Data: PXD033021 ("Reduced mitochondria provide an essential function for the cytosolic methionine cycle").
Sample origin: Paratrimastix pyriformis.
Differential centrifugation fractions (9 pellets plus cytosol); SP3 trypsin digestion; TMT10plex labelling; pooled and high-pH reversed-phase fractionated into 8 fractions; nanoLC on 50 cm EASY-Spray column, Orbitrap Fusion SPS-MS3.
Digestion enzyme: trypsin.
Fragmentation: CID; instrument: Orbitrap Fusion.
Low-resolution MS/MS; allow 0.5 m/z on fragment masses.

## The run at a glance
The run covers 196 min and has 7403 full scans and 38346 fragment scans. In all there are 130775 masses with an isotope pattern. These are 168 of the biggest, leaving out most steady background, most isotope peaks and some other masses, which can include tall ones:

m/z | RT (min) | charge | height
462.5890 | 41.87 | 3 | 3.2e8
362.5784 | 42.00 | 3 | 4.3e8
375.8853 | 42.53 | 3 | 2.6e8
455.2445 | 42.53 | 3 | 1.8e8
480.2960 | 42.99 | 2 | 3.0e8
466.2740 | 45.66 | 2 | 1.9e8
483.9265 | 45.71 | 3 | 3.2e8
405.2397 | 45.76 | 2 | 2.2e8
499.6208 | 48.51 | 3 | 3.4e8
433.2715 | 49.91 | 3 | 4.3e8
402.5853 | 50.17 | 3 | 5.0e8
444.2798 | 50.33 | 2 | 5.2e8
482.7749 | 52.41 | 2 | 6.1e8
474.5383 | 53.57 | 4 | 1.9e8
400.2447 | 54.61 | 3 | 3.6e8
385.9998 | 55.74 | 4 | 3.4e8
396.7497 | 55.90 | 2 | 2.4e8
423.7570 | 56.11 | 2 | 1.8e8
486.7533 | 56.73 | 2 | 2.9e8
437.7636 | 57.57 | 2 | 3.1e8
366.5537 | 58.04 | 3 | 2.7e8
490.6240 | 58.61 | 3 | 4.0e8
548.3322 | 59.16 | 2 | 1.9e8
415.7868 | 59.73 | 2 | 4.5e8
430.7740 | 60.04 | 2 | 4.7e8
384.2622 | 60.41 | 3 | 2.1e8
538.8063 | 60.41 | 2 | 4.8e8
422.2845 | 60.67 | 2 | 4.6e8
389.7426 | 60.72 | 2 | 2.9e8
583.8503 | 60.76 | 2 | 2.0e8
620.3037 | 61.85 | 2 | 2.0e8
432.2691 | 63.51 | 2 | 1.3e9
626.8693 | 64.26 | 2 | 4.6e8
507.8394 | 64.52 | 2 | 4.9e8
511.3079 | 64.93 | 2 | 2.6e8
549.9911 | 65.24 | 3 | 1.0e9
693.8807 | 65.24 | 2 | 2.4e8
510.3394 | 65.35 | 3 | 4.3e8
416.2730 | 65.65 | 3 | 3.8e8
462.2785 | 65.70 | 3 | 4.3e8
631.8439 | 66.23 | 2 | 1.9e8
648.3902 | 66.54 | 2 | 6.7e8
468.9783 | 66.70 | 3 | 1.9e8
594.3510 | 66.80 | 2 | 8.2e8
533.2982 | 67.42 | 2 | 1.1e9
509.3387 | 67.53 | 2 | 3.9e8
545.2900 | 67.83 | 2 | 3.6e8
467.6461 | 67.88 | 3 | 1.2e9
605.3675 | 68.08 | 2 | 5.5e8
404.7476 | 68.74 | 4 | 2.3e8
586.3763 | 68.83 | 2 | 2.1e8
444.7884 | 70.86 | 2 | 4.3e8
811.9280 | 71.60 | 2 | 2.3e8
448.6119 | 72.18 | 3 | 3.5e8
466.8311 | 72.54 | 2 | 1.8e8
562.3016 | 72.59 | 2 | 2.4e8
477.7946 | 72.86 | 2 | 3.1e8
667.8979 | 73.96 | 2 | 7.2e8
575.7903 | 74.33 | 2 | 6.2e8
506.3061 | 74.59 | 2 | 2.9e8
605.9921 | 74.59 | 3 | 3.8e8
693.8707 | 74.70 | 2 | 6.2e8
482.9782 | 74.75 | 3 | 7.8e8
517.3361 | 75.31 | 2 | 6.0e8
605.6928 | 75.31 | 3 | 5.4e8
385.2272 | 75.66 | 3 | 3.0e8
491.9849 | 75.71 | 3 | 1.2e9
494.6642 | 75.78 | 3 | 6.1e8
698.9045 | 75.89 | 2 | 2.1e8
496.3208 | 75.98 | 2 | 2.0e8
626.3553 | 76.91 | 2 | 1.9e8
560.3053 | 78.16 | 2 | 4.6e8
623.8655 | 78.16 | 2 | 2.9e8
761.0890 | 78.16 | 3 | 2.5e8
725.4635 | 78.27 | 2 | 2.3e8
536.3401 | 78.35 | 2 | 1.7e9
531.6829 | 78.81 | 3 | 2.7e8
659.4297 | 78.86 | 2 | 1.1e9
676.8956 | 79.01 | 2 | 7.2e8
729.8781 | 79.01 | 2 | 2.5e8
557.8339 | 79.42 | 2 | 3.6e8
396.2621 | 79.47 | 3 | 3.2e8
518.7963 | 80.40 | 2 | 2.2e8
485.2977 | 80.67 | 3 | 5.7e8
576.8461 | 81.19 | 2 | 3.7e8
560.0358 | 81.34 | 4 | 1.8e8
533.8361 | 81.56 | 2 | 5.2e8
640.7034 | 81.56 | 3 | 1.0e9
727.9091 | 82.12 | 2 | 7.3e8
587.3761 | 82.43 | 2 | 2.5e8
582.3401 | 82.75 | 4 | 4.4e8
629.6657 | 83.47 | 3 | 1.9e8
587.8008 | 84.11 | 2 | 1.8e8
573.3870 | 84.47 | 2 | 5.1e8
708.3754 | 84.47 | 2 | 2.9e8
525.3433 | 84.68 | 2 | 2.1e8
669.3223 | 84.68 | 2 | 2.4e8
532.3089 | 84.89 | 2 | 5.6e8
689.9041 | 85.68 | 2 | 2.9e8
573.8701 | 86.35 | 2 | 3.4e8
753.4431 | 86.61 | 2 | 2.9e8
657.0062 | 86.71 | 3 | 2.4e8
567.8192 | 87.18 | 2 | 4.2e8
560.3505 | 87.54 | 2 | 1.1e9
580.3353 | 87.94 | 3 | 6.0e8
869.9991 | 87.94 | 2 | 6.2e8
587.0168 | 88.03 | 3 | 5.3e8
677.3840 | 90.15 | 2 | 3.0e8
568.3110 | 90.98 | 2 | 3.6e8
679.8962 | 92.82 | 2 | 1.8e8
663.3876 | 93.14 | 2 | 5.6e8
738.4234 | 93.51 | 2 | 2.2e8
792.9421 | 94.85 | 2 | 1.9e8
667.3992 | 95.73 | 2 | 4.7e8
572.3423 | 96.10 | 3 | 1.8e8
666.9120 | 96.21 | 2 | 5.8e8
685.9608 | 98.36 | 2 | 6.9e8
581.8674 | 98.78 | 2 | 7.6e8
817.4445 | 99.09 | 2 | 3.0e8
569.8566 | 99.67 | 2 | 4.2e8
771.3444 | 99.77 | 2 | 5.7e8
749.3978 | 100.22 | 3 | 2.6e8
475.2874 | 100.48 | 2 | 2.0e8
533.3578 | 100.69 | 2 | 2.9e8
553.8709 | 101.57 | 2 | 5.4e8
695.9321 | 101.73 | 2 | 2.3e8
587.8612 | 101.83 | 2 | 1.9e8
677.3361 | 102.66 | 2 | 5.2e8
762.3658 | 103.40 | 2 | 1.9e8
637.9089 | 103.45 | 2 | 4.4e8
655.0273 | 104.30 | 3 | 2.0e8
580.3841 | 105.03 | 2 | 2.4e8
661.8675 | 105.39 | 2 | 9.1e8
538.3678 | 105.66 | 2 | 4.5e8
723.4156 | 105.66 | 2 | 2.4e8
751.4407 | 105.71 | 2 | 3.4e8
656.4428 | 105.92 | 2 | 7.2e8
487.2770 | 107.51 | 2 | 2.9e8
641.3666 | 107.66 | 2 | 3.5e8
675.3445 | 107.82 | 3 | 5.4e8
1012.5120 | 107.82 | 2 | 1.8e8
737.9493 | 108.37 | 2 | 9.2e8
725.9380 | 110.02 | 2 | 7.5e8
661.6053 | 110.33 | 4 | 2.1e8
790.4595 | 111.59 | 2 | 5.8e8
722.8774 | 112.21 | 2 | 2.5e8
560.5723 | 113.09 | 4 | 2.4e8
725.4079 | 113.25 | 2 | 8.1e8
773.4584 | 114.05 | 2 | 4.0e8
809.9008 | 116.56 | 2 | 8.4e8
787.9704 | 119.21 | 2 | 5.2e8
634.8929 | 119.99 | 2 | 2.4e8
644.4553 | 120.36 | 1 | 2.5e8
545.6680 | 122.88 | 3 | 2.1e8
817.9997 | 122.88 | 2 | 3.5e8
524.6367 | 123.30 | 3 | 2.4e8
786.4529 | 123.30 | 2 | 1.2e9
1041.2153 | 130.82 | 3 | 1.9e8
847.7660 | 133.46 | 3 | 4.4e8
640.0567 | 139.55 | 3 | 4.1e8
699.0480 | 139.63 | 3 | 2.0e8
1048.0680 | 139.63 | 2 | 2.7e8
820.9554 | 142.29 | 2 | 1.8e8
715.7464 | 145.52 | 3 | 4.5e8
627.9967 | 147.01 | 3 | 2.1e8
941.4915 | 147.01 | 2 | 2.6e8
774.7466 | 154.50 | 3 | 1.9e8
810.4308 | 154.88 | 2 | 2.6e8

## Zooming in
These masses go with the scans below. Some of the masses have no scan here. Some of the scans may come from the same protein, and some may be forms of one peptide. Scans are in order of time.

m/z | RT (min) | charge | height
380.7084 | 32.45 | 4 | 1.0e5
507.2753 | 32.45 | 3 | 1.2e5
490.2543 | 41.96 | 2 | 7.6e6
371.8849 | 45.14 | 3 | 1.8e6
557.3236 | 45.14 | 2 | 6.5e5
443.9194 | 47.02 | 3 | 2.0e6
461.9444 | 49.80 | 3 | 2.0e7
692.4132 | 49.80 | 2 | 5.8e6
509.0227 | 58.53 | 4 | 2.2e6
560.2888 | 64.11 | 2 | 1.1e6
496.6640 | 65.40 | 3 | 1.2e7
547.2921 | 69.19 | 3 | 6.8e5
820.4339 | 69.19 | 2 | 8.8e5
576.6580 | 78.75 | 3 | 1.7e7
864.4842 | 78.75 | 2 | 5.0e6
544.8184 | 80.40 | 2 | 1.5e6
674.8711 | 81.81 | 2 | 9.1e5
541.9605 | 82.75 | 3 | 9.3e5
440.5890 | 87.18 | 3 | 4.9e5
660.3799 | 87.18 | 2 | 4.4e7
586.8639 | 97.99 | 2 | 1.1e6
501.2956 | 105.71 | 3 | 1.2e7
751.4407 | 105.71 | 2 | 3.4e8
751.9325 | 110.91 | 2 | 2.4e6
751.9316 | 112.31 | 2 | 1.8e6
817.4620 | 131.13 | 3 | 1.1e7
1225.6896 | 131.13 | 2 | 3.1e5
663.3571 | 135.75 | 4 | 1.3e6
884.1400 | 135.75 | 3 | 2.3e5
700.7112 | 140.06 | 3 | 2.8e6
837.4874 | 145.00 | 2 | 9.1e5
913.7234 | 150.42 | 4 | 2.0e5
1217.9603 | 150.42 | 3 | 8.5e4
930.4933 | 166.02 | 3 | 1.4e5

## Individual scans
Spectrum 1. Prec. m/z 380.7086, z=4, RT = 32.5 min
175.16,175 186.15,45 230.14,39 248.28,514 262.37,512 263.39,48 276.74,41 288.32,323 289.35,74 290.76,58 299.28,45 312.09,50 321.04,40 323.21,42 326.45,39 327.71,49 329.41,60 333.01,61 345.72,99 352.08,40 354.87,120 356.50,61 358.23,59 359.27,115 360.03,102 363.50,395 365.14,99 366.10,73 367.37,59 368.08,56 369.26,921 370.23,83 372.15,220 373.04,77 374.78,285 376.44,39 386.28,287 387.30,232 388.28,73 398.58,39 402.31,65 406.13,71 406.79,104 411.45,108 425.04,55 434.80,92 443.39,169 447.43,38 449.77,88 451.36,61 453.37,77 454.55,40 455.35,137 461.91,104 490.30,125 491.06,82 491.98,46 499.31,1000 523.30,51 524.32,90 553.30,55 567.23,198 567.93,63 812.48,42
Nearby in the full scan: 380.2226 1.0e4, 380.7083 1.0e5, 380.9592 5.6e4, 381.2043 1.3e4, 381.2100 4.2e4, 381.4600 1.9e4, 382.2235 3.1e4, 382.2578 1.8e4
Assignment: [TMT6plex]-VGHGQC[Carbamidomethyl]QHVLR [firm]
From: Transcriptional activator SPT8 (PAPYR_10158, A0ABQ8UAD5)
Peaks accounted for: 175.16 (y1+) | 288.32 (y2+) | 387.30 (y3+) | 524.32 (y4+) | 812.48 (y6+) | 406.79 (y6++) | 329.41 (b1+) | 386.28 (b2+) | 523.30 (b3+) | 262.37 (b3++) | 354.87 (b5++) | 434.80 (b6++) | 567.23 (b8++) | 369.26 (y3-H2O+) | 345.72 (b5-H2O++) | 388.28 (y3+ isotope)

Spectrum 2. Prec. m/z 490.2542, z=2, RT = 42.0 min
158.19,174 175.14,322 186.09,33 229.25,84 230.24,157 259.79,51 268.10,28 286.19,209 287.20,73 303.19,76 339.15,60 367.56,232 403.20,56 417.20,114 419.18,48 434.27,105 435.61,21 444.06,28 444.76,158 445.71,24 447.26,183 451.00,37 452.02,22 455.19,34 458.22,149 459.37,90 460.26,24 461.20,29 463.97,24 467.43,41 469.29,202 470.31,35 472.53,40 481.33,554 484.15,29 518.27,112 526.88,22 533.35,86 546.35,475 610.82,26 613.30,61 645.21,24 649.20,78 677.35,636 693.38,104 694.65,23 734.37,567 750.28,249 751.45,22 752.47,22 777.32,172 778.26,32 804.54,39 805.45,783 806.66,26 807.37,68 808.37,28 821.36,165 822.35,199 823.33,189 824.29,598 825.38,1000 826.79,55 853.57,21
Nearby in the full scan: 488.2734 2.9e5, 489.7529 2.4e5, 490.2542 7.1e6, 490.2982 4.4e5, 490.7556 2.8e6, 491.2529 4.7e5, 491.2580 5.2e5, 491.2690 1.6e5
Assignment: [TMT6plex]-GC[Carbamidomethyl]VMGAR [firm]
From: 60S ribosomal protein L3 (PAPYR_9099, A0ABQ8UBZ4)
Peaks accounted for: 175.14 (y1+) | 303.19 (y3+) | 434.27 (y4+) | 533.35 (y5+) | 693.38 (y6+) | 287.20 (b1+) | 447.26 (b2+) | 546.35 (b3+) | 677.35 (b4+) | 734.37 (b5+) | 805.45 (b6+) | 158.19 (y1-NH3+) | 229.25 (y2-NH3+) | 286.19 (y3-NH3+) | 417.20 (y4-NH3+) | 419.18 (a2+) | 518.27 (a3+) | 481.33 (prec-H2O++)

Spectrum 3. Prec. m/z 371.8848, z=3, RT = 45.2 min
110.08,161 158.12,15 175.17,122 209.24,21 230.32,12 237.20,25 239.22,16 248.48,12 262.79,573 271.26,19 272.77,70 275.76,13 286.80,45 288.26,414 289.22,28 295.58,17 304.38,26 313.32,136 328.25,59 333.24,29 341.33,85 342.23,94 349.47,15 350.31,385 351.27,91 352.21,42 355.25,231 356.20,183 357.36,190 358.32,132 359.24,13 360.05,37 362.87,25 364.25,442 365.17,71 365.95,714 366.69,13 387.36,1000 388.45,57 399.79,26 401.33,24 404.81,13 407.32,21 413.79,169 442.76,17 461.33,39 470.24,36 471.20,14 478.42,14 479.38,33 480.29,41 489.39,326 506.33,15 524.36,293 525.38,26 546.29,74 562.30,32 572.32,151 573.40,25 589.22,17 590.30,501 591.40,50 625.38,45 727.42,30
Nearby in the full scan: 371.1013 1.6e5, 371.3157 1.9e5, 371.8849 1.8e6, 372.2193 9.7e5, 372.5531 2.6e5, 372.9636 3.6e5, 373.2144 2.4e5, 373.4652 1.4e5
Assignment: [TMT6plex]-AGMTHVIR [firm]
From: 60S ribosomal protein L3 (PAPYR_9099, A0ABQ8UBZ4)
Peaks accounted for: 175.17 (y1+) | 288.26 (y2+) | 387.36 (y3+) | 524.36 (y4+) | 262.79 (y4++) | 625.38 (y5+) | 313.32 (y5++) | 407.32 (y7++) | 489.39 (b3+) | 590.30 (b4+) | 727.42 (b5+) | 364.25 (b5++) | 413.79 (b6++) | 470.24 (b7++) | 572.32 (b4-H2O+) | 355.25 (b5-H2O++) | 365.95 (prec-H2O+++) | 110.08 (Imm-H) | 388.45 (y3+ isotope) | 525.38 (y4+ isotope) | 573.40 (b4-H2O+ isotope) | 591.40 (b4+ isotope)

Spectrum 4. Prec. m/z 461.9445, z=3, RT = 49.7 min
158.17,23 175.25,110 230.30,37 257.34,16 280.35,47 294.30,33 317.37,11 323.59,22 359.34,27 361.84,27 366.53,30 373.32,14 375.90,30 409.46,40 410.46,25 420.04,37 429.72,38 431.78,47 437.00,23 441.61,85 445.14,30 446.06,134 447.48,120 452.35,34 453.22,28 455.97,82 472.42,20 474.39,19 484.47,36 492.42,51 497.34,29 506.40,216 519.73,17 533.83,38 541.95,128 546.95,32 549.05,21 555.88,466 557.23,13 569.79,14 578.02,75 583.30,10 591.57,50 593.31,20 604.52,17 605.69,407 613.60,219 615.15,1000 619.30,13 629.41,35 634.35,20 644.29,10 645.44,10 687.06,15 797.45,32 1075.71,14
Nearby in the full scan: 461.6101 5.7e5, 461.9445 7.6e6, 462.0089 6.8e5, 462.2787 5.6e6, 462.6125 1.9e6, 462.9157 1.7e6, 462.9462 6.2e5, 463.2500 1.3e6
Assignment: [TMT6plex]-K[TMT6plex]YC[Carbamidomethyl]TVVR [firm]
From: 60S ribosomal protein L3 (PAPYR_9099, A0ABQ8UBZ4)
Peaks accounted for: 175.25 (y1+) | 474.39 (y4+) | 634.35 (y5+) | 797.45 (y6+) | 294.30 (b1++) | 375.90 (b2++) | 506.40 (b4++) | 555.88 (b5++) | 605.69 (b6++) | 158.17 (y1-NH3+) | 497.34 (b4-H2O++) | 546.95 (b5-H2O++)

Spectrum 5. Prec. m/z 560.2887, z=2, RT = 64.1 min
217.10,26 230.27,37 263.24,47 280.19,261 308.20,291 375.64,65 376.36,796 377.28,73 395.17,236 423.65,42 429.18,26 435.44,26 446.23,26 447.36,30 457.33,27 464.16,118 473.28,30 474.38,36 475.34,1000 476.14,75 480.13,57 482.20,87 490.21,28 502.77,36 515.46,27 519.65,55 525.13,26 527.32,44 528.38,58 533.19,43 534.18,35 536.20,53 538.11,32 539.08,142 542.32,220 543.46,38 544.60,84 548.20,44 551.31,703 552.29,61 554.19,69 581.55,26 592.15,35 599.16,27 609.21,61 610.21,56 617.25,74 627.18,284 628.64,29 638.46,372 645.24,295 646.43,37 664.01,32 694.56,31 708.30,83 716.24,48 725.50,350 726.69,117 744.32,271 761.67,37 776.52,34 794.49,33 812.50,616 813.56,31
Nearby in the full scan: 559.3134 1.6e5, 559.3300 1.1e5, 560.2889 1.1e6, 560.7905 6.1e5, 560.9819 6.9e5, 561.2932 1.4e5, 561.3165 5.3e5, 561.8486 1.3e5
Assignment: C[Carbamidomethyl]FSSYVK[TMT6plex] [firm]
From: 60S ribosomal protein L3 (PAPYR_9099, A0ABQ8UBZ4)
Peaks accounted for: 376.36 (y1+) | 475.34 (y2+) | 638.46 (y3+) | 725.50 (y4+) | 812.50 (y5+) | 308.20 (b2+) | 395.17 (b3+) | 482.20 (b4+) | 645.24 (b5+) | 744.32 (b6+) | 457.33 (y2-H2O+) | 794.49 (y5-H2O+) | 464.16 (b4-H2O+) | 627.18 (b5-H2O+) | 280.19 (a2+) | 551.31 (prec-H2O++) | 476.14 (y2+ isotope) | 646.43 (b5+ isotope) | 726.69 (y4+ isotope) | 813.56 (y5+ isotope)

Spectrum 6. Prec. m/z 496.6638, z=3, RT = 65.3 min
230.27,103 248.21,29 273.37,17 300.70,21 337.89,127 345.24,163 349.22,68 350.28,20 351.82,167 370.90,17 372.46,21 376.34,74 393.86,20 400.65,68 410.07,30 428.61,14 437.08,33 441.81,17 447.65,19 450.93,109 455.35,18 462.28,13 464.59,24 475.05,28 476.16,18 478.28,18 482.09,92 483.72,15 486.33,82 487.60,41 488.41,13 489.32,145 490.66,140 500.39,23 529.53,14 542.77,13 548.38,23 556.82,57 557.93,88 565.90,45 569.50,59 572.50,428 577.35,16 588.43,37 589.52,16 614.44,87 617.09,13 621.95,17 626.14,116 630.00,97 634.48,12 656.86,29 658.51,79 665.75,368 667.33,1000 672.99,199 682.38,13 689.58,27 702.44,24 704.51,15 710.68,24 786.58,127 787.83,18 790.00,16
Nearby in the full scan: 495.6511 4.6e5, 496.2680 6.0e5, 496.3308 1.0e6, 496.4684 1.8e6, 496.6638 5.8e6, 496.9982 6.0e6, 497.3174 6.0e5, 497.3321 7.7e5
Assignment: [TMT6plex]-DK[TMT6plex]PTVIK[TMT6plex] [firm]
From: 60S ribosomal protein L3 (PAPYR_9099, A0ABQ8UBZ4)
Peaks accounted for: 376.34 (y1+) | 489.32 (y2+) | 588.43 (y3+) | 689.58 (y4+) | 786.58 (y5+) | 393.86 (y5++) | 572.50 (y6++) | 702.44 (b2+) | 351.82 (b2++) | 450.93 (b4++) | 500.39 (b5++) | 556.82 (b6++) | 345.24 (b1+ or y4++) | 490.66 (prec-H2O+++) | 589.52 (y3+ isotope)

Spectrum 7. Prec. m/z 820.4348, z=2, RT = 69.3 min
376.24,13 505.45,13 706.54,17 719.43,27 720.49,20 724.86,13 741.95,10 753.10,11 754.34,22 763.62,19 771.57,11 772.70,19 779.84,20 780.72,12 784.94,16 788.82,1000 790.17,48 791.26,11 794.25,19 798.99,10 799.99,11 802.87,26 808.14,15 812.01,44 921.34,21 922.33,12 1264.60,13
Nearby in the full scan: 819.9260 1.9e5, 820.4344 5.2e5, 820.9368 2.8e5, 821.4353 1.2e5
Assignment: [TMT6plex]-AGM[Oxidation]TEADLTEK[TMT6plex] [good]
From: 60S ribosomal protein L3 (PAPYR_9099, A0ABQ8UBZ4)
Peaks accounted for: 719.43 (y4+) | 921.34 (b7+) | 922.33 (b7+ isotope)

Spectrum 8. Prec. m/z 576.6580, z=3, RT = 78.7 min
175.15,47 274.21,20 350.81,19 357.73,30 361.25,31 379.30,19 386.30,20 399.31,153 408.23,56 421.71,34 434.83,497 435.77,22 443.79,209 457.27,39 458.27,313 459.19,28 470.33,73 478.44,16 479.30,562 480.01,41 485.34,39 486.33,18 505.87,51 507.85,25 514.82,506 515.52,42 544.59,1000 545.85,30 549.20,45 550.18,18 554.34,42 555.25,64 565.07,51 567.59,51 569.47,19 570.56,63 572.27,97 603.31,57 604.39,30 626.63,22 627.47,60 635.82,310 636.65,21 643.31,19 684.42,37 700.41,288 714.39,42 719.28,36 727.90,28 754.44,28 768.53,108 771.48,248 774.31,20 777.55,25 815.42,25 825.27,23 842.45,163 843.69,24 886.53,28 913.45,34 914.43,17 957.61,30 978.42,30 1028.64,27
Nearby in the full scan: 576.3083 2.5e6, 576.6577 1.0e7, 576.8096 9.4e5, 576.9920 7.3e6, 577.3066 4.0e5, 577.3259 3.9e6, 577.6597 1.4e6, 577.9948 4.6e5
Assignment: [TMT6plex]-AALSAATAAAQNPSVR [firm]
From: Uncharacterized protein (PAPYR_11832, A0ABQ8UA02)
Peaks accounted for: 175.15 (y1+) | 274.21 (y2+) | 361.25 (y3+) | 458.27 (y4+) | 700.41 (y6+) | 771.48 (y7+) | 842.45 (y8+) | 421.71 (y8++) | 913.45 (y9+) | 507.85 (y10++) | 485.34 (b3+) | 815.42 (b7+) | 886.53 (b8+) | 443.79 (b8++) | 957.61 (b9+) | 479.30 (b9++) | 1028.64 (b10+) | 514.82 (b10++) | 635.82 (b12++) | 684.42 (b13++) | 727.90 (b14++) | 777.55 (b15++) | 434.83 (b8-H2O++) | 768.53 (b15-H2O++) | 572.27 (y5+ or b4+) | 459.19 (y4+ isotope) | 914.43 (y9+ isotope)

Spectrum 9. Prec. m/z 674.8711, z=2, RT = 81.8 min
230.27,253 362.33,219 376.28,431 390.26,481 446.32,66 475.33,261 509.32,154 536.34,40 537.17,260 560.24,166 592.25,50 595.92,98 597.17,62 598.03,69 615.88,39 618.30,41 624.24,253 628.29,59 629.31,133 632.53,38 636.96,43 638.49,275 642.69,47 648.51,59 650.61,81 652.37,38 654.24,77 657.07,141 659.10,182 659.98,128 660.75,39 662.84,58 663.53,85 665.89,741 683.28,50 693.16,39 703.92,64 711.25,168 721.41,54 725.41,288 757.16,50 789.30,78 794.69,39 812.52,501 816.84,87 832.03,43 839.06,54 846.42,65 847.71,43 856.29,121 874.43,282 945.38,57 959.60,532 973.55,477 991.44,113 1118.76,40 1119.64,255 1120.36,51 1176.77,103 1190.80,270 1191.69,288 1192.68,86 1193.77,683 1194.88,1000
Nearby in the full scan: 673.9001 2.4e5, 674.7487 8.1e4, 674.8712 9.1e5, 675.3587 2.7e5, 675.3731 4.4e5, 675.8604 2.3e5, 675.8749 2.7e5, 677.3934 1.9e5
Against scan 5, the neutral mass is about 229.16 Da heavier. Shared peaks include scan 5's y1+, y2+, y3+, y4+ and y5+. Shifted by that mass: scan 5's b2+ to 537.17, b3+ to 624.24, b4+ to 711.25, b5+ to 874.43, b6+ to 973.55.
Assignment: [TMT6plex]-C[Carbamidomethyl]FSSYVK[TMT6plex] [firm]
From: 60S ribosomal protein L3 (PAPYR_9099, A0ABQ8UBZ4)
Peaks accounted for: 376.28 (y1+) | 475.33 (y2+) | 638.49 (y3+) | 725.41 (y4+) | 812.52 (y5+) | 959.60 (y6+) | 390.26 (b1+) | 537.17 (b2+) | 624.24 (b3+) | 711.25 (b4+) | 874.43 (b5+) | 973.55 (b6+) | 362.33 (a1+) | 509.32 (a2+) | 683.28 (a4+) | 846.42 (a5+) | 665.89 (prec-H2O++)

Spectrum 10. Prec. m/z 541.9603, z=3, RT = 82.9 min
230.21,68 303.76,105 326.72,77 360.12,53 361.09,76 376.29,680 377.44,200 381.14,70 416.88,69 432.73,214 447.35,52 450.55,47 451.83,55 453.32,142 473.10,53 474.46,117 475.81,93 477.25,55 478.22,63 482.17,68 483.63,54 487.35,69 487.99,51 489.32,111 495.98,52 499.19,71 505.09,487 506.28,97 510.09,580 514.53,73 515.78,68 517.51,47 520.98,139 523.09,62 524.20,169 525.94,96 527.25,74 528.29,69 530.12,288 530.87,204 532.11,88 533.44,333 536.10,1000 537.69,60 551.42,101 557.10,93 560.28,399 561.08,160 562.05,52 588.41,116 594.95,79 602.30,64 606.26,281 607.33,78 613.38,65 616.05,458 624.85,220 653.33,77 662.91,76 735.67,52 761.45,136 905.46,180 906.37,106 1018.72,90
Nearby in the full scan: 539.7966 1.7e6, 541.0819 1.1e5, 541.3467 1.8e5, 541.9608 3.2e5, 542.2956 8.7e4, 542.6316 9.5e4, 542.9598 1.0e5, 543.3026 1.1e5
Assignment: [TMT6plex]-AGMTEADLTEK[TMT6plex] [firm]
From: 60S ribosomal protein L3 (PAPYR_9099, A0ABQ8UBZ4)
Peaks accounted for: 376.29 (y1+) | 505.09 (y2+) | 606.26 (y3+) | 303.76 (y3++) | 489.32 (b3+) | 1018.72 (b8+) | 510.09 (b8++) | 560.28 (b9++) | 487.35 (y2-H2O+) | 588.41 (y3-H2O+) | 551.42 (b9-H2O++) | 616.05 (b10-H2O++) | 453.32 (y6++ or b7++) | 624.85 (b10++ or y9-H2O++) | 905.46 (y6+ or b7+) | 536.10 (prec-H2O+++) | 377.44 (y1+ isotope) | 506.28 (y2+ isotope) | 607.33 (y3+ isotope)

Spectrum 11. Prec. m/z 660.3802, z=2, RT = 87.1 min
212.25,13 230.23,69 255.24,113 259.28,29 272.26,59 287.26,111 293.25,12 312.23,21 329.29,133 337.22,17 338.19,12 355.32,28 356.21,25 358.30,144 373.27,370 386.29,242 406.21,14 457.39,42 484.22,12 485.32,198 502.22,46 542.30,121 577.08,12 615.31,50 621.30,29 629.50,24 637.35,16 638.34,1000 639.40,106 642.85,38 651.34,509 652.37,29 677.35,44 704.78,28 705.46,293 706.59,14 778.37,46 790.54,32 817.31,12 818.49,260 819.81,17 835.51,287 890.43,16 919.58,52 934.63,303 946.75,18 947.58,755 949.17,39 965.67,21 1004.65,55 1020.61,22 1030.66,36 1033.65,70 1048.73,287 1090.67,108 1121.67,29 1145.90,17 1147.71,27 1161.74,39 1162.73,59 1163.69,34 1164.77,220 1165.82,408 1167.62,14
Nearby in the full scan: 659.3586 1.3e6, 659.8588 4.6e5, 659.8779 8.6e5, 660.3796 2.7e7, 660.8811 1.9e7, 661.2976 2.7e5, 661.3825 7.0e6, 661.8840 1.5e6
Assignment: [TMT6plex]-GVVGYIETPR [firm]
From: 60S ribosomal protein L3 (PAPYR_9099, A0ABQ8UBZ4)
Peaks accounted for: 272.26 (y2+) | 373.27 (y3+) | 502.22 (y4+) | 615.31 (y5+) | 778.37 (y6+) | 835.51 (y7+) | 934.63 (y8+) | 1033.65 (y9+) | 287.26 (b1+) | 386.29 (b2+) | 542.30 (b4+) | 705.46 (b5+) | 947.58 (b7+) | 1048.73 (b8+) | 255.24 (y2-NH3+) | 355.32 (y3-H2O+) | 1030.66 (b8-H2O+) | 259.28 (a1+) | 358.30 (a2+) | 457.39 (a3+) | 790.54 (a6+) | 919.58 (a7+) | 1020.61 (a8+) | 485.32 (b3+ or y4-NH3+) | 818.49 (b6+ or y7-NH3+) | 651.34 (prec-H2O++) | 706.59 (b5+ isotope)

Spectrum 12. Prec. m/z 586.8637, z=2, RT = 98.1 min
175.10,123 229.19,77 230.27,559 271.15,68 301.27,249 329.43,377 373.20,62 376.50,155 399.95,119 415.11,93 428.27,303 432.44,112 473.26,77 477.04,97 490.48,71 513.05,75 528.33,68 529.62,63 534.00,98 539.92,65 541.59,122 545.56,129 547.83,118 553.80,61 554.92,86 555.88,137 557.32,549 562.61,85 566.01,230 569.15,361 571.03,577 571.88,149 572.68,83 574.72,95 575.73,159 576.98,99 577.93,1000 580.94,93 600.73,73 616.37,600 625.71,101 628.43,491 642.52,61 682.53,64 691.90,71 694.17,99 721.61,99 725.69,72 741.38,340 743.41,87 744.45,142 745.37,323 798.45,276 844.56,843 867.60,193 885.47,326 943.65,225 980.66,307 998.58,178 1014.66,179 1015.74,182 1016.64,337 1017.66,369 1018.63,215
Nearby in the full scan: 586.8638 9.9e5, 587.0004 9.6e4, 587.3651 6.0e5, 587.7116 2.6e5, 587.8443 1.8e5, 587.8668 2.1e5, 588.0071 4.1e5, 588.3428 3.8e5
Assignment: [TMT6plex]-VVEALGSLR [firm]
From: Zinc finger Sec23/Sec24-type domain-containing protein (PAPYR_10140, A0ABQ8UBK7)
Peaks accounted for: 175.10 (y1+) | 616.37 (y6+) | 745.37 (y7+) | 373.20 (y7++) | 844.56 (y8+) | 428.27 (b2+) | 557.32 (b3+) | 628.43 (b4+) | 741.38 (b5+) | 798.45 (b6+) | 885.47 (b7+) | 998.58 (b8+) | 271.15 (y2-NH3+) | 528.33 (y5-NH3+) | 301.27 (a1+) | 577.93 (prec-H2O++)

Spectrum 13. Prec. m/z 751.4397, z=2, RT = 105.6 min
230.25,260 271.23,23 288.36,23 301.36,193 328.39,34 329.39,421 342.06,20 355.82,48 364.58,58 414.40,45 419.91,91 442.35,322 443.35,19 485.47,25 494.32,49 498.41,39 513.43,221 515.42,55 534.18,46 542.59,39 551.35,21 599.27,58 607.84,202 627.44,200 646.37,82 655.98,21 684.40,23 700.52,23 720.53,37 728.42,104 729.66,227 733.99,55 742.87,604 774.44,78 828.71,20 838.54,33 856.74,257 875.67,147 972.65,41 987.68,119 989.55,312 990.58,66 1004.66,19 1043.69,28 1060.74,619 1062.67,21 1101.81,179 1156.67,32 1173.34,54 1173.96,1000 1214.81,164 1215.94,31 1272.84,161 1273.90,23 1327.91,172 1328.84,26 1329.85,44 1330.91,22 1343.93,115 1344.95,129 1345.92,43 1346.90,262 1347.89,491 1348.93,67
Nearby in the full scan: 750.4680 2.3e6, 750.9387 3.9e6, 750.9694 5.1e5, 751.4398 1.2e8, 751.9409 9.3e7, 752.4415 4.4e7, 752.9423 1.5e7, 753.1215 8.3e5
Assignment: [TMT6plex]-VLANTQMNLLR [firm]
From: 60S ribosomal protein L3 (PAPYR_9099, A0ABQ8UBZ4)
Peaks accounted for: 288.36 (y2+) | 515.42 (y4+) | 646.37 (y5+) | 774.44 (y6+) | 875.67 (y7+) | 989.55 (y8+) | 1060.74 (y9+) | 1173.96 (y10+) | 329.39 (b1+) | 442.35 (b2+) | 513.43 (b3+) | 627.44 (b4+) | 728.42 (b5+) | 856.74 (b6+) | 987.68 (b7+) | 1101.81 (b8+) | 1214.81 (b9+) | 1327.91 (b10+) | 271.23 (y2-NH3+) | 498.41 (y4-NH3+) | 972.65 (y8-NH3+) | 1043.69 (y9-NH3+) | 1156.67 (y10-NH3+) | 838.54 (b6-H2O+) | 301.36 (a1+) | 414.40 (a2+) | 485.47 (a3+) | 700.52 (a5+) | 828.71 (a6+) | 742.87 (prec-H2O++) | 443.35 (b2+ isotope) | 990.58 (y8+ isotope) | 1215.94 (b9+ isotope) | 1328.84 (b10+ isotope)

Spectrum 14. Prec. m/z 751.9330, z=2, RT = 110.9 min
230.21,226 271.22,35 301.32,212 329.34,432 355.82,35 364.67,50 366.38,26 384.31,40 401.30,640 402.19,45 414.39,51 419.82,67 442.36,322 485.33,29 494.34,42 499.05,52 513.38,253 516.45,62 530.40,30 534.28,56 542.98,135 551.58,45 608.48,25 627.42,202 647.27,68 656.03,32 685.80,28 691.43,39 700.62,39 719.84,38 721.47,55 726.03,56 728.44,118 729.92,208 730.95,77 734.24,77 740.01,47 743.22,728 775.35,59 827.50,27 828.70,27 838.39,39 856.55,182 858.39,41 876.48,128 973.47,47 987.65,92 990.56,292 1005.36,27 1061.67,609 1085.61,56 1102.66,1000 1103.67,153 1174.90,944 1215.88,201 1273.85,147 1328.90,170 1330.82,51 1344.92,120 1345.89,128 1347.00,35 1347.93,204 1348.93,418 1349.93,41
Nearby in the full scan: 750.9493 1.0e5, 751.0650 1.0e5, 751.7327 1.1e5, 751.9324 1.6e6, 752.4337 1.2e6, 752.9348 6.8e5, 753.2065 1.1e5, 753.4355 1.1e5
Compared with scan 13, the neutral mass is about 0.99 Da heavier. Shared peaks include that scan's b1+, b2+, b3+, b4+, b5+, b6+ and b7+.
Assignment: [TMT6plex]-VLANTQMN[Deamidated]LLR [firm]
From: 60S ribosomal protein L3 (PAPYR_9099, A0ABQ8UBZ4)
Peaks accounted for: 401.30 (y3+) | 516.45 (y4+) | 876.48 (y7+) | 990.56 (y8+) | 1061.67 (y9+) | 1174.90 (y10+) | 329.34 (b1+) | 442.36 (b2+) | 513.38 (b3+) | 627.42 (b4+) | 728.44 (b5+) | 856.55 (b6+) | 987.65 (b7+) | 1102.66 (b8+) | 1215.88 (b9+) | 1328.90 (b10+) | 271.22 (y2-NH3+) | 384.31 (y3-NH3+) | 973.47 (y8-NH3+) | 1085.61 (b8-NH3+) | 301.32 (a1+) | 414.39 (a2+) | 485.33 (a3+) | 743.22 (prec-H2O++) | 402.19 (y3+ isotope) | 1103.67 (b8+ isotope)

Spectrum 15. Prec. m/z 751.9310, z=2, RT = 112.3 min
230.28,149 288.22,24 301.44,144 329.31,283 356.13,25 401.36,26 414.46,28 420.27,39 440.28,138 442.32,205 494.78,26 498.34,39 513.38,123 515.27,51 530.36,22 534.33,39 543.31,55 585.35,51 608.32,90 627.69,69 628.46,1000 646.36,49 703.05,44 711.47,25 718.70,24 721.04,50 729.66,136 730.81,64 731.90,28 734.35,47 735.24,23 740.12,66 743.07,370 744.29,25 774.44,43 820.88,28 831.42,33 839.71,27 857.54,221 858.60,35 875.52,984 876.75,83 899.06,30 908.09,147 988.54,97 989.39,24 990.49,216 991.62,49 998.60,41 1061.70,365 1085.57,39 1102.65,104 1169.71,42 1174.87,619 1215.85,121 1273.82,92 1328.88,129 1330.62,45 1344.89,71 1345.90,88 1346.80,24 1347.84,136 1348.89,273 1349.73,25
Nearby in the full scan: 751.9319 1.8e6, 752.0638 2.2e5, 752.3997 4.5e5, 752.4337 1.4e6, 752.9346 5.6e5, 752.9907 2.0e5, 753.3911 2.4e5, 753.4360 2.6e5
The same precursor as scan 14. A modification may sit on another residue here, which would move the fragments between the two sites. The peaks in common include scan 14's b3+, b8+, b9+, b10+, y3+, y8+, y9+ and y10+.
Assignment: [TMT6plex]-VLAN[Deamidated]TQMNLLR [firm]
From: 60S ribosomal protein L3 (PAPYR_9099, A0ABQ8UBZ4)
Peaks accounted for: 288.22 (y2+) | 401.36 (y3+) | 515.27 (y4+) | 646.36 (y5+) | 774.44 (y6+) | 875.52 (y7+) | 990.49 (y8+) | 1061.70 (y9+) | 1174.87 (y10+) | 329.31 (b1+) | 442.32 (b2+) | 513.38 (b3+) | 628.46 (b4+) | 729.66 (b5+) | 857.54 (b6+) | 988.54 (b7+) | 1102.65 (b8+) | 1215.85 (b9+) | 1328.88 (b10+) | 498.34 (y4-NH3+) | 711.47 (b5-H2O+) | 839.71 (b6-H2O+) | 1085.57 (b8-NH3+) | 301.44 (a1+) | 414.46 (a2+) | 743.07 (prec-H2O++) | 730.81 (b5+ isotope) | 989.39 (b7+ isotope) | 991.62 (y8+ isotope)

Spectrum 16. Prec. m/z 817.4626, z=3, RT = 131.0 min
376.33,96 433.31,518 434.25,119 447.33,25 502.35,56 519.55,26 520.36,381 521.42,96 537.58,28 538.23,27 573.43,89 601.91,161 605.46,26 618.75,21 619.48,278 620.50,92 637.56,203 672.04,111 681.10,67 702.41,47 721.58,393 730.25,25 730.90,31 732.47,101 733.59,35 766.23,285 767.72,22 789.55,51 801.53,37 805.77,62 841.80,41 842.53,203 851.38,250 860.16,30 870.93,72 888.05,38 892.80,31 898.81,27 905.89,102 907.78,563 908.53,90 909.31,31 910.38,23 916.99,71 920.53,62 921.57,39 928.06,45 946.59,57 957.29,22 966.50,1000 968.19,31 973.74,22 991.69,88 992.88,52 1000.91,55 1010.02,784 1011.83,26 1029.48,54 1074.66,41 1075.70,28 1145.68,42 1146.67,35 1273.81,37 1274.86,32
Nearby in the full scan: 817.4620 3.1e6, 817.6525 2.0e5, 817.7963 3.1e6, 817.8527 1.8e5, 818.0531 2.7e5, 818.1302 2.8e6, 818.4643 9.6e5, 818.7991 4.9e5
Assignment: [TMT6plex]-AQTTALMGAAGASVATSLVSGK[TMT6plex] [firm]
From: Uncharacterized protein (PAPYR_11832, A0ABQ8UA02)
Peaks accounted for: 376.33 (y1+) | 433.31 (y2+) | 520.36 (y3+) | 619.48 (y4+) | 732.47 (y5+) | 920.53 (y7+) | 991.69 (y8+) | 1011.83 (y20++) | 702.41 (b5+) | 946.59 (b7+) | 1074.66 (b9+) | 1145.68 (b10+) | 573.43 (b10++) | 601.91 (b11++) | 1273.81 (b12+) | 637.56 (b12++) | 766.23 (b15++) | 860.16 (b17++) | 966.50 (b19++) | 1010.02 (b20++) | 801.53 (y6-H2O+) | 672.04 (b13-H2O++) | 721.58 (b14-H2O++) | 907.78 (b18-H2O++) | 434.25 (y2+ isotope) | 521.42 (y3+ isotope) | 620.50 (y4+ isotope) | 733.59 (y5+ isotope) | 921.57 (y7+ isotope) | 992.88 (y8+ isotope) | 1146.67 (b10+ isotope) | 1274.86 (b12+ isotope)

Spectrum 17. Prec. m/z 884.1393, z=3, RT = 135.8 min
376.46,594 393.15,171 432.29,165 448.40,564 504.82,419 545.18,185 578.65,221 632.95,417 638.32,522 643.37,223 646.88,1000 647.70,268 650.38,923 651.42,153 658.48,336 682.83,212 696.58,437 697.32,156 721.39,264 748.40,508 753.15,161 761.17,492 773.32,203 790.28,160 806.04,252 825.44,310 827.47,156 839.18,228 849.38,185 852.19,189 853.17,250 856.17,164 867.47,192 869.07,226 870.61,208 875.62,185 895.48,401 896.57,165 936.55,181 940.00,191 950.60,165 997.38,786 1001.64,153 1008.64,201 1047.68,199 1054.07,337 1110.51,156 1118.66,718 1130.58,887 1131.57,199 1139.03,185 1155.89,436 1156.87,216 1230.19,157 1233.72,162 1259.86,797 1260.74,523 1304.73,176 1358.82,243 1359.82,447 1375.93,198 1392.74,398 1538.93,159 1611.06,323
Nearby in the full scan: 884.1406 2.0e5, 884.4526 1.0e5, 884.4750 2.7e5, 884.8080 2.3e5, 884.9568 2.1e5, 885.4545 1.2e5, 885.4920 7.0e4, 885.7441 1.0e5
Assignment: [TMT6plex]-TVNVHDLFHVEEDIDIIGVTR [firm]
From: 60S ribosomal protein L3 (PAPYR_9099, A0ABQ8UBZ4)
Peaks accounted for: 432.29 (y4+) | 658.48 (y6+) | 773.32 (y7+) | 1001.64 (y9+) | 1130.58 (y10+) | 1259.86 (y11+) | 1358.82 (y12+) | 748.40 (y13++) | 643.37 (b4+) | 895.48 (b6+) | 448.40 (b6++) | 1008.64 (b7+) | 504.82 (b7++) | 1155.89 (b8+) | 578.65 (b8++) | 646.88 (b9++) | 696.58 (b10++) | 761.17 (b11++) | 825.44 (b12++) | 997.38 (b15++) | 1110.51 (b17++) | 1139.03 (b18++) | 867.47 (a6+) | 896.57 (b6+ isotope) | 1131.57 (y10+ isotope) | 1156.87 (b8+ isotope) | 1260.74 (y11+ isotope)

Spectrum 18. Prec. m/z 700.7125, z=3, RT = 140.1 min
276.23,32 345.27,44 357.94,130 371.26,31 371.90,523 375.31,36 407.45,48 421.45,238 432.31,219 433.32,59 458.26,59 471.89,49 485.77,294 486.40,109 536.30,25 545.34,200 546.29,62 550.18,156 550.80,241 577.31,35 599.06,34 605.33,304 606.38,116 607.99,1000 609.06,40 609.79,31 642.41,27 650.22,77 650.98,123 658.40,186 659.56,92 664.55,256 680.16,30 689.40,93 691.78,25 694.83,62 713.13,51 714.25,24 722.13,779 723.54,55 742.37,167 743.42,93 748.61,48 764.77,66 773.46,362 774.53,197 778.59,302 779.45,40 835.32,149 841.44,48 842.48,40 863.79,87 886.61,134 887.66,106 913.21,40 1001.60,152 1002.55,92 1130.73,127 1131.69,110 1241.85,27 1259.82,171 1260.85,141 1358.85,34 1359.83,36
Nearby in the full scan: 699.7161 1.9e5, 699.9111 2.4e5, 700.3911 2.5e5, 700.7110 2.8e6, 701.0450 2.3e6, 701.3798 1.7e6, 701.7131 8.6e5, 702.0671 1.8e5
Against scan 17, the neutral mass is about 550.28 Da lighter. Recurring here: that scan's y4+, y6+, y7+, y9+, y10+, y12+ and y13++. Moved by the same mass, divided by the ion's charge: scan 17's b6+ to 345.27 (b1+ here), b7+ to 458.26 (b2+ here), b8+ to 605.33 (b3+ here), b9++ to 371.90 (b4++ here), b10++ to 421.45 (b5++ here).
Assignment: [TMT6plex]-DLFHVEEDIDIIGVTR [firm]
From: 60S ribosomal protein L3 (PAPYR_9099, A0ABQ8UBZ4)
Peaks accounted for: 276.23 (y2+) | 375.31 (y3+) | 432.31 (y4+) | 545.34 (y5+) | 658.40 (y6+) | 773.46 (y7+) | 886.61 (y8+) | 1001.60 (y9+) | 1130.73 (y10+) | 1358.85 (y12+) | 680.16 (y12++) | 748.61 (y13++) | 345.27 (b1+) | 458.26 (b2+) | 605.33 (b3+) | 742.37 (b4+) | 371.90 (b4++) | 841.44 (b5+) | 421.45 (b5++) | 485.77 (b6++) | 550.18 (b7++) | 607.99 (b8++) | 664.55 (b9++) | 722.13 (b10++) | 778.59 (b11++) | 835.32 (b12++) | 863.79 (b13++) | 913.21 (b14++) | 577.31 (a3+) | 694.83 (prec-H2O+++) | 433.32 (y4+ isotope) | 546.29 (y5+ isotope) | 606.38 (b3+ isotope) | 659.56 (y6+ isotope) | 743.42 (b4+ isotope) | 774.53 (y7+ isotope) | 1002.55 (y9+ isotope) | 1131.69 (y10+ isotope) | 1359.83 (y12+ isotope)

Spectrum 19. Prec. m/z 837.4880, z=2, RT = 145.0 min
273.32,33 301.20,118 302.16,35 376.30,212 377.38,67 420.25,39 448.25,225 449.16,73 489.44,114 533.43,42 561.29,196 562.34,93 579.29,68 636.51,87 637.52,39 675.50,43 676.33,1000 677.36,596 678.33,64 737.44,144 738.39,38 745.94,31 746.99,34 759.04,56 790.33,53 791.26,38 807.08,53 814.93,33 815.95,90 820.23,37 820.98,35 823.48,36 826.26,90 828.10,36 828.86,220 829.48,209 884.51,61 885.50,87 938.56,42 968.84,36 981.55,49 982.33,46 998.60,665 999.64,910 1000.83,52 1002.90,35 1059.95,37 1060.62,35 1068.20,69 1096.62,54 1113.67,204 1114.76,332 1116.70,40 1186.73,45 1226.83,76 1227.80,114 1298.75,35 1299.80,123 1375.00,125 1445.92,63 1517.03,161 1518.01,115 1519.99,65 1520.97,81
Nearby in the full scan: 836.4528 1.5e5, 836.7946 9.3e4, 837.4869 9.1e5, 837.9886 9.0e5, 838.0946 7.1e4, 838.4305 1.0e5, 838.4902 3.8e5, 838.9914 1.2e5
Assignment: [TMT6plex]-AFLN[Deamidated]NFTFLK[TMT6plex] [good]
From: Uncharacterized protein (PAPYR_11832, A0ABQ8UA02)
Peaks accounted for: 376.30 (y1+) | 489.44 (y2+) | 636.51 (y3+) | 737.44 (y4+) | 884.51 (y5+) | 998.60 (y6+) | 1113.67 (y7+) | 1226.83 (y8+) | 301.20 (b1+) | 448.25 (b2+) | 561.29 (b3+) | 676.33 (b4+) | 790.33 (b5+) | 1298.75 (b9+) | 981.55 (y6-NH3+) | 1096.62 (y7-NH3+) | 273.32 (a1+) | 420.25 (a2+) | 533.43 (a3+) | 377.38 (y1+ isotope) | 449.16 (b2+ isotope) | 562.34 (b3+ isotope) | 637.52 (y3+ isotope) | 738.39 (y4+ isotope)

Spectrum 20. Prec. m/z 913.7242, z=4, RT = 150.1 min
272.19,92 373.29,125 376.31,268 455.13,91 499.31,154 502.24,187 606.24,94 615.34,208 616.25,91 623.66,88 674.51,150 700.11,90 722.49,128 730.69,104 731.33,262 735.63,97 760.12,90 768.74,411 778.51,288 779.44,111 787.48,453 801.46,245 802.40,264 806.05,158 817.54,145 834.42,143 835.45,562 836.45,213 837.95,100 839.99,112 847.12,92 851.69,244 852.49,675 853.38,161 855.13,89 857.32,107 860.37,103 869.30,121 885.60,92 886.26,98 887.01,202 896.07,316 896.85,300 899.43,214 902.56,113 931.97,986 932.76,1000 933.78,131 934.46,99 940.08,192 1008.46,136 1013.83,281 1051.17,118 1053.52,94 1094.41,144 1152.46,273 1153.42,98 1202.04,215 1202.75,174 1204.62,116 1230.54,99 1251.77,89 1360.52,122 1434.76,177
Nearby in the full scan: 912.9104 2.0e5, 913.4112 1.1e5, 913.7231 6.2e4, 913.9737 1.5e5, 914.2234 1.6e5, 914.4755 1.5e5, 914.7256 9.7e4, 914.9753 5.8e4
Compared with scan 11, the neutral mass is about 2332.12 Da heavier. The peaks in common include scan 11's y2+, y3+, y4+, y5+, y7+ and y8+.
Assignment: [TMT6plex]-K[TMT6plex]EAC[Carbamidomethyl]EAVTILEC[Carbamidomethyl]PPM[Oxidation]VVC[Carbamidomethyl]GVVGYIETPR [firm]
From: 60S ribosomal protein L3 (PAPYR_9099, A0ABQ8UBZ4)
Peaks accounted for: 272.19 (y2+) | 373.29 (y3+) | 502.24 (y4+) | 615.34 (y5+) | 835.45 (y7+) | 934.46 (y8+) | 847.12 (y15++) | 787.48 (b3+) | 674.51 (b8++) | 931.97 (b12++) | 616.25 (y5+ isotope) | 836.45 (y7+ isotope)

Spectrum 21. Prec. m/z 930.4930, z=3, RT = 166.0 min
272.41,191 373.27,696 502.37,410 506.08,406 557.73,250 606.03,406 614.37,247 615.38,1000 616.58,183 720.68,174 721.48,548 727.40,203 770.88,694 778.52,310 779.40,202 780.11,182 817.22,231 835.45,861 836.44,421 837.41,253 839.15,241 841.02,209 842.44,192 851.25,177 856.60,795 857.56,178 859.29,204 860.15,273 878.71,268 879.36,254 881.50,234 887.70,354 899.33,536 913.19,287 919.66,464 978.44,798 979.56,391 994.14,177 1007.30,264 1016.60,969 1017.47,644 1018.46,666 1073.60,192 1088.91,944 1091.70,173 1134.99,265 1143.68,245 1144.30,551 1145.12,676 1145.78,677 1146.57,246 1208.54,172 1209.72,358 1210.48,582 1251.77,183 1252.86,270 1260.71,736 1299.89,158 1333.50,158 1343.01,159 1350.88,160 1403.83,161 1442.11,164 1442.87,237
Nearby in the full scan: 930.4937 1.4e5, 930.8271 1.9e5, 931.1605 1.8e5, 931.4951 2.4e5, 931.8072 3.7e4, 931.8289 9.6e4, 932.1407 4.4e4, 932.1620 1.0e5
Compared with scan 11, the neutral mass is about 1469.71 Da heavier. Shared peaks include that scan's y3+, y4+, y5+, y6+ and y7+.
Assignment: [TMT6plex]-AVTILEC[Carbamidomethyl]PPMVVC[Carbamidomethyl]GVVGYIETPR [firm]
From: 60S ribosomal protein L3 (PAPYR_9099, A0ABQ8UBZ4)
Peaks accounted for: 373.27 (y3+) | 502.37 (y4+) | 615.38 (y5+) | 778.52 (y6+) | 835.45 (y7+) | 839.15 (y15++) | 887.70 (y16++) | 1088.91 (y19++) | 614.37 (b4+) | 727.40 (b5+) | 856.60 (b6+) | 1016.60 (b7+) | 770.88 (b12++) | 978.44 (b16++) | 1073.60 (y10-NH3+) | 919.66 (b15-H2O++) | 878.71 (y16-H2O++ or b14++) | 616.58 (y5+ isotope) | 779.40 (y6+ isotope) | 836.44 (y7+ isotope) | 857.56 (b6+ isotope) | 1017.47 (b7+ isotope)

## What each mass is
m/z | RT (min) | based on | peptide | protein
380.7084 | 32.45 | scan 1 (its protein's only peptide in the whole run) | [TMT6plex]-VGHGQC[Carbamidomethyl]QHVLR | Transcriptional activator SPT8 (A0ABQ8UAD5) (rests on one peptide)
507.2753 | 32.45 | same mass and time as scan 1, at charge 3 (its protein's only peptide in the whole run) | [TMT6plex]-VGHGQC[Carbamidomethyl]QHVLR | Transcriptional activator SPT8 (A0ABQ8UAD5) (rests on one peptide)
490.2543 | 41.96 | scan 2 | [TMT6plex]-GC[Carbamidomethyl]VMGAR | 60S ribosomal protein L3 (A0ABQ8UBZ4)
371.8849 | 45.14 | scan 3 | [TMT6plex]-AGMTHVIR | 60S ribosomal protein L3 (A0ABQ8UBZ4)
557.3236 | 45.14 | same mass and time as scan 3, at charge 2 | [TMT6plex]-AGMTHVIR | 60S ribosomal protein L3 (A0ABQ8UBZ4)
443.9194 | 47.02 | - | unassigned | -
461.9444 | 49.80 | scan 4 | [TMT6plex]-K[TMT6plex]YC[Carbamidomethyl]TVVR | 60S ribosomal protein L3 (A0ABQ8UBZ4)
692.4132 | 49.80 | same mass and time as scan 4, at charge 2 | [TMT6plex]-K[TMT6plex]YC[Carbamidomethyl]TVVR | 60S ribosomal protein L3 (A0ABQ8UBZ4)
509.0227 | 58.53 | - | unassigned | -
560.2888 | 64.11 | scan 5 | C[Carbamidomethyl]FSSYVK[TMT6plex] | 60S ribosomal protein L3 (A0ABQ8UBZ4)
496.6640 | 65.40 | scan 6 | [TMT6plex]-DK[TMT6plex]PTVIK[TMT6plex] | 60S ribosomal protein L3 (A0ABQ8UBZ4)
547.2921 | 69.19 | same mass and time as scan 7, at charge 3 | [TMT6plex]-AGM[Oxidation]TEADLTEK[TMT6plex] | 60S ribosomal protein L3 (A0ABQ8UBZ4)
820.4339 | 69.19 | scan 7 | [TMT6plex]-AGM[Oxidation]TEADLTEK[TMT6plex] | 60S ribosomal protein L3 (A0ABQ8UBZ4)
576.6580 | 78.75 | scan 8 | [TMT6plex]-AALSAATAAAQNPSVR | Uncharacterized protein (A0ABQ8UA02)
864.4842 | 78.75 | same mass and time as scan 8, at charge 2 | [TMT6plex]-AALSAATAAAQNPSVR | Uncharacterized protein (A0ABQ8UA02)
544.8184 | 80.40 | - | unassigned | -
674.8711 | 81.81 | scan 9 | [TMT6plex]-C[Carbamidomethyl]FSSYVK[TMT6plex] | 60S ribosomal protein L3 (A0ABQ8UBZ4)
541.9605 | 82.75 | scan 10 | [TMT6plex]-AGMTEADLTEK[TMT6plex] | 60S ribosomal protein L3 (A0ABQ8UBZ4)
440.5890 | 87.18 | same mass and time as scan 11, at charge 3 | [TMT6plex]-GVVGYIETPR | 60S ribosomal protein L3 (A0ABQ8UBZ4)
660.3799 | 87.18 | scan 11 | [TMT6plex]-GVVGYIETPR | 60S ribosomal protein L3 (A0ABQ8UBZ4)
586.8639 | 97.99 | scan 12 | [TMT6plex]-VVEALGSLR | Zinc finger Sec23/Sec24-type domain-containing protein (A0ABQ8UBK7)
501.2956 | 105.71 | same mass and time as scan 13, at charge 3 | [TMT6plex]-VLANTQMNLLR | 60S ribosomal protein L3 (A0ABQ8UBZ4)
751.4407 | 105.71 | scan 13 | [TMT6plex]-VLANTQMNLLR | 60S ribosomal protein L3 (A0ABQ8UBZ4)
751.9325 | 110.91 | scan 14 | [TMT6plex]-VLANTQMN[Deamidated]LLR | 60S ribosomal protein L3 (A0ABQ8UBZ4)
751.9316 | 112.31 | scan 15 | [TMT6plex]-VLAN[Deamidated]TQMNLLR | 60S ribosomal protein L3 (A0ABQ8UBZ4)
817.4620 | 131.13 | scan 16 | [TMT6plex]-AQTTALMGAAGASVATSLVSGK[TMT6plex] | Uncharacterized protein (A0ABQ8UA02)
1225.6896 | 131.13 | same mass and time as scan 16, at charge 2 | [TMT6plex]-AQTTALMGAAGASVATSLVSGK[TMT6plex] | Uncharacterized protein (A0ABQ8UA02)
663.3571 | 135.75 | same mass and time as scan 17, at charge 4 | [TMT6plex]-TVNVHDLFHVEEDIDIIGVTR | 60S ribosomal protein L3 (A0ABQ8UBZ4)
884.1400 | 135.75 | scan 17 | [TMT6plex]-TVNVHDLFHVEEDIDIIGVTR | 60S ribosomal protein L3 (A0ABQ8UBZ4)
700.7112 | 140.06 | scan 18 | [TMT6plex]-DLFHVEEDIDIIGVTR | 60S ribosomal protein L3 (A0ABQ8UBZ4)
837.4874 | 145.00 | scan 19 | [TMT6plex]-AFLN[Deamidated]NFTFLK[TMT6plex] | Uncharacterized protein (A0ABQ8UA02)
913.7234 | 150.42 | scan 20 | [TMT6plex]-K[TMT6plex]EAC[Carbamidomethyl]EAVTILEC[Carbamidomethyl]PPM[Oxidation]VVC[Carbamidomethyl]GVVGYIETPR | 60S ribosomal protein L3 (A0ABQ8UBZ4)
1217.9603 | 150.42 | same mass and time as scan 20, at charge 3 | [TMT6plex]-K[TMT6plex]EAC[Carbamidomethyl]EAVTILEC[Carbamidomethyl]PPM[Oxidation]VVC[Carbamidomethyl]GVVGYIETPR | 60S ribosomal protein L3 (A0ABQ8UBZ4)
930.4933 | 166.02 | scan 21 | [TMT6plex]-AVTILEC[Carbamidomethyl]PPMVVC[Carbamidomethyl]GVVGYIETPR | 60S ribosomal protein L3 (A0ABQ8UBZ4)

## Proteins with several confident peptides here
- Scans 2, 3, 4, 5, 6, 7, 9, 10, 11, 13, 14, 15, 17, 18, 20 and 21: 12 peptides of 60S ribosomal protein L3 (PAPYR_9099, A0ABQ8UBZ4). These scans cover residues 51-58, 68-95, 127-133, 148-165, 197-217, 289-299, 322-328 and 345-351 of its 390 residues.
- Scans 8, 16 and 19: 3 peptides of Uncharacterized protein (PAPYR_11832, A0ABQ8UA02). These scans cover residues 114-123, 250-271 and 289-304 of its 329 residues.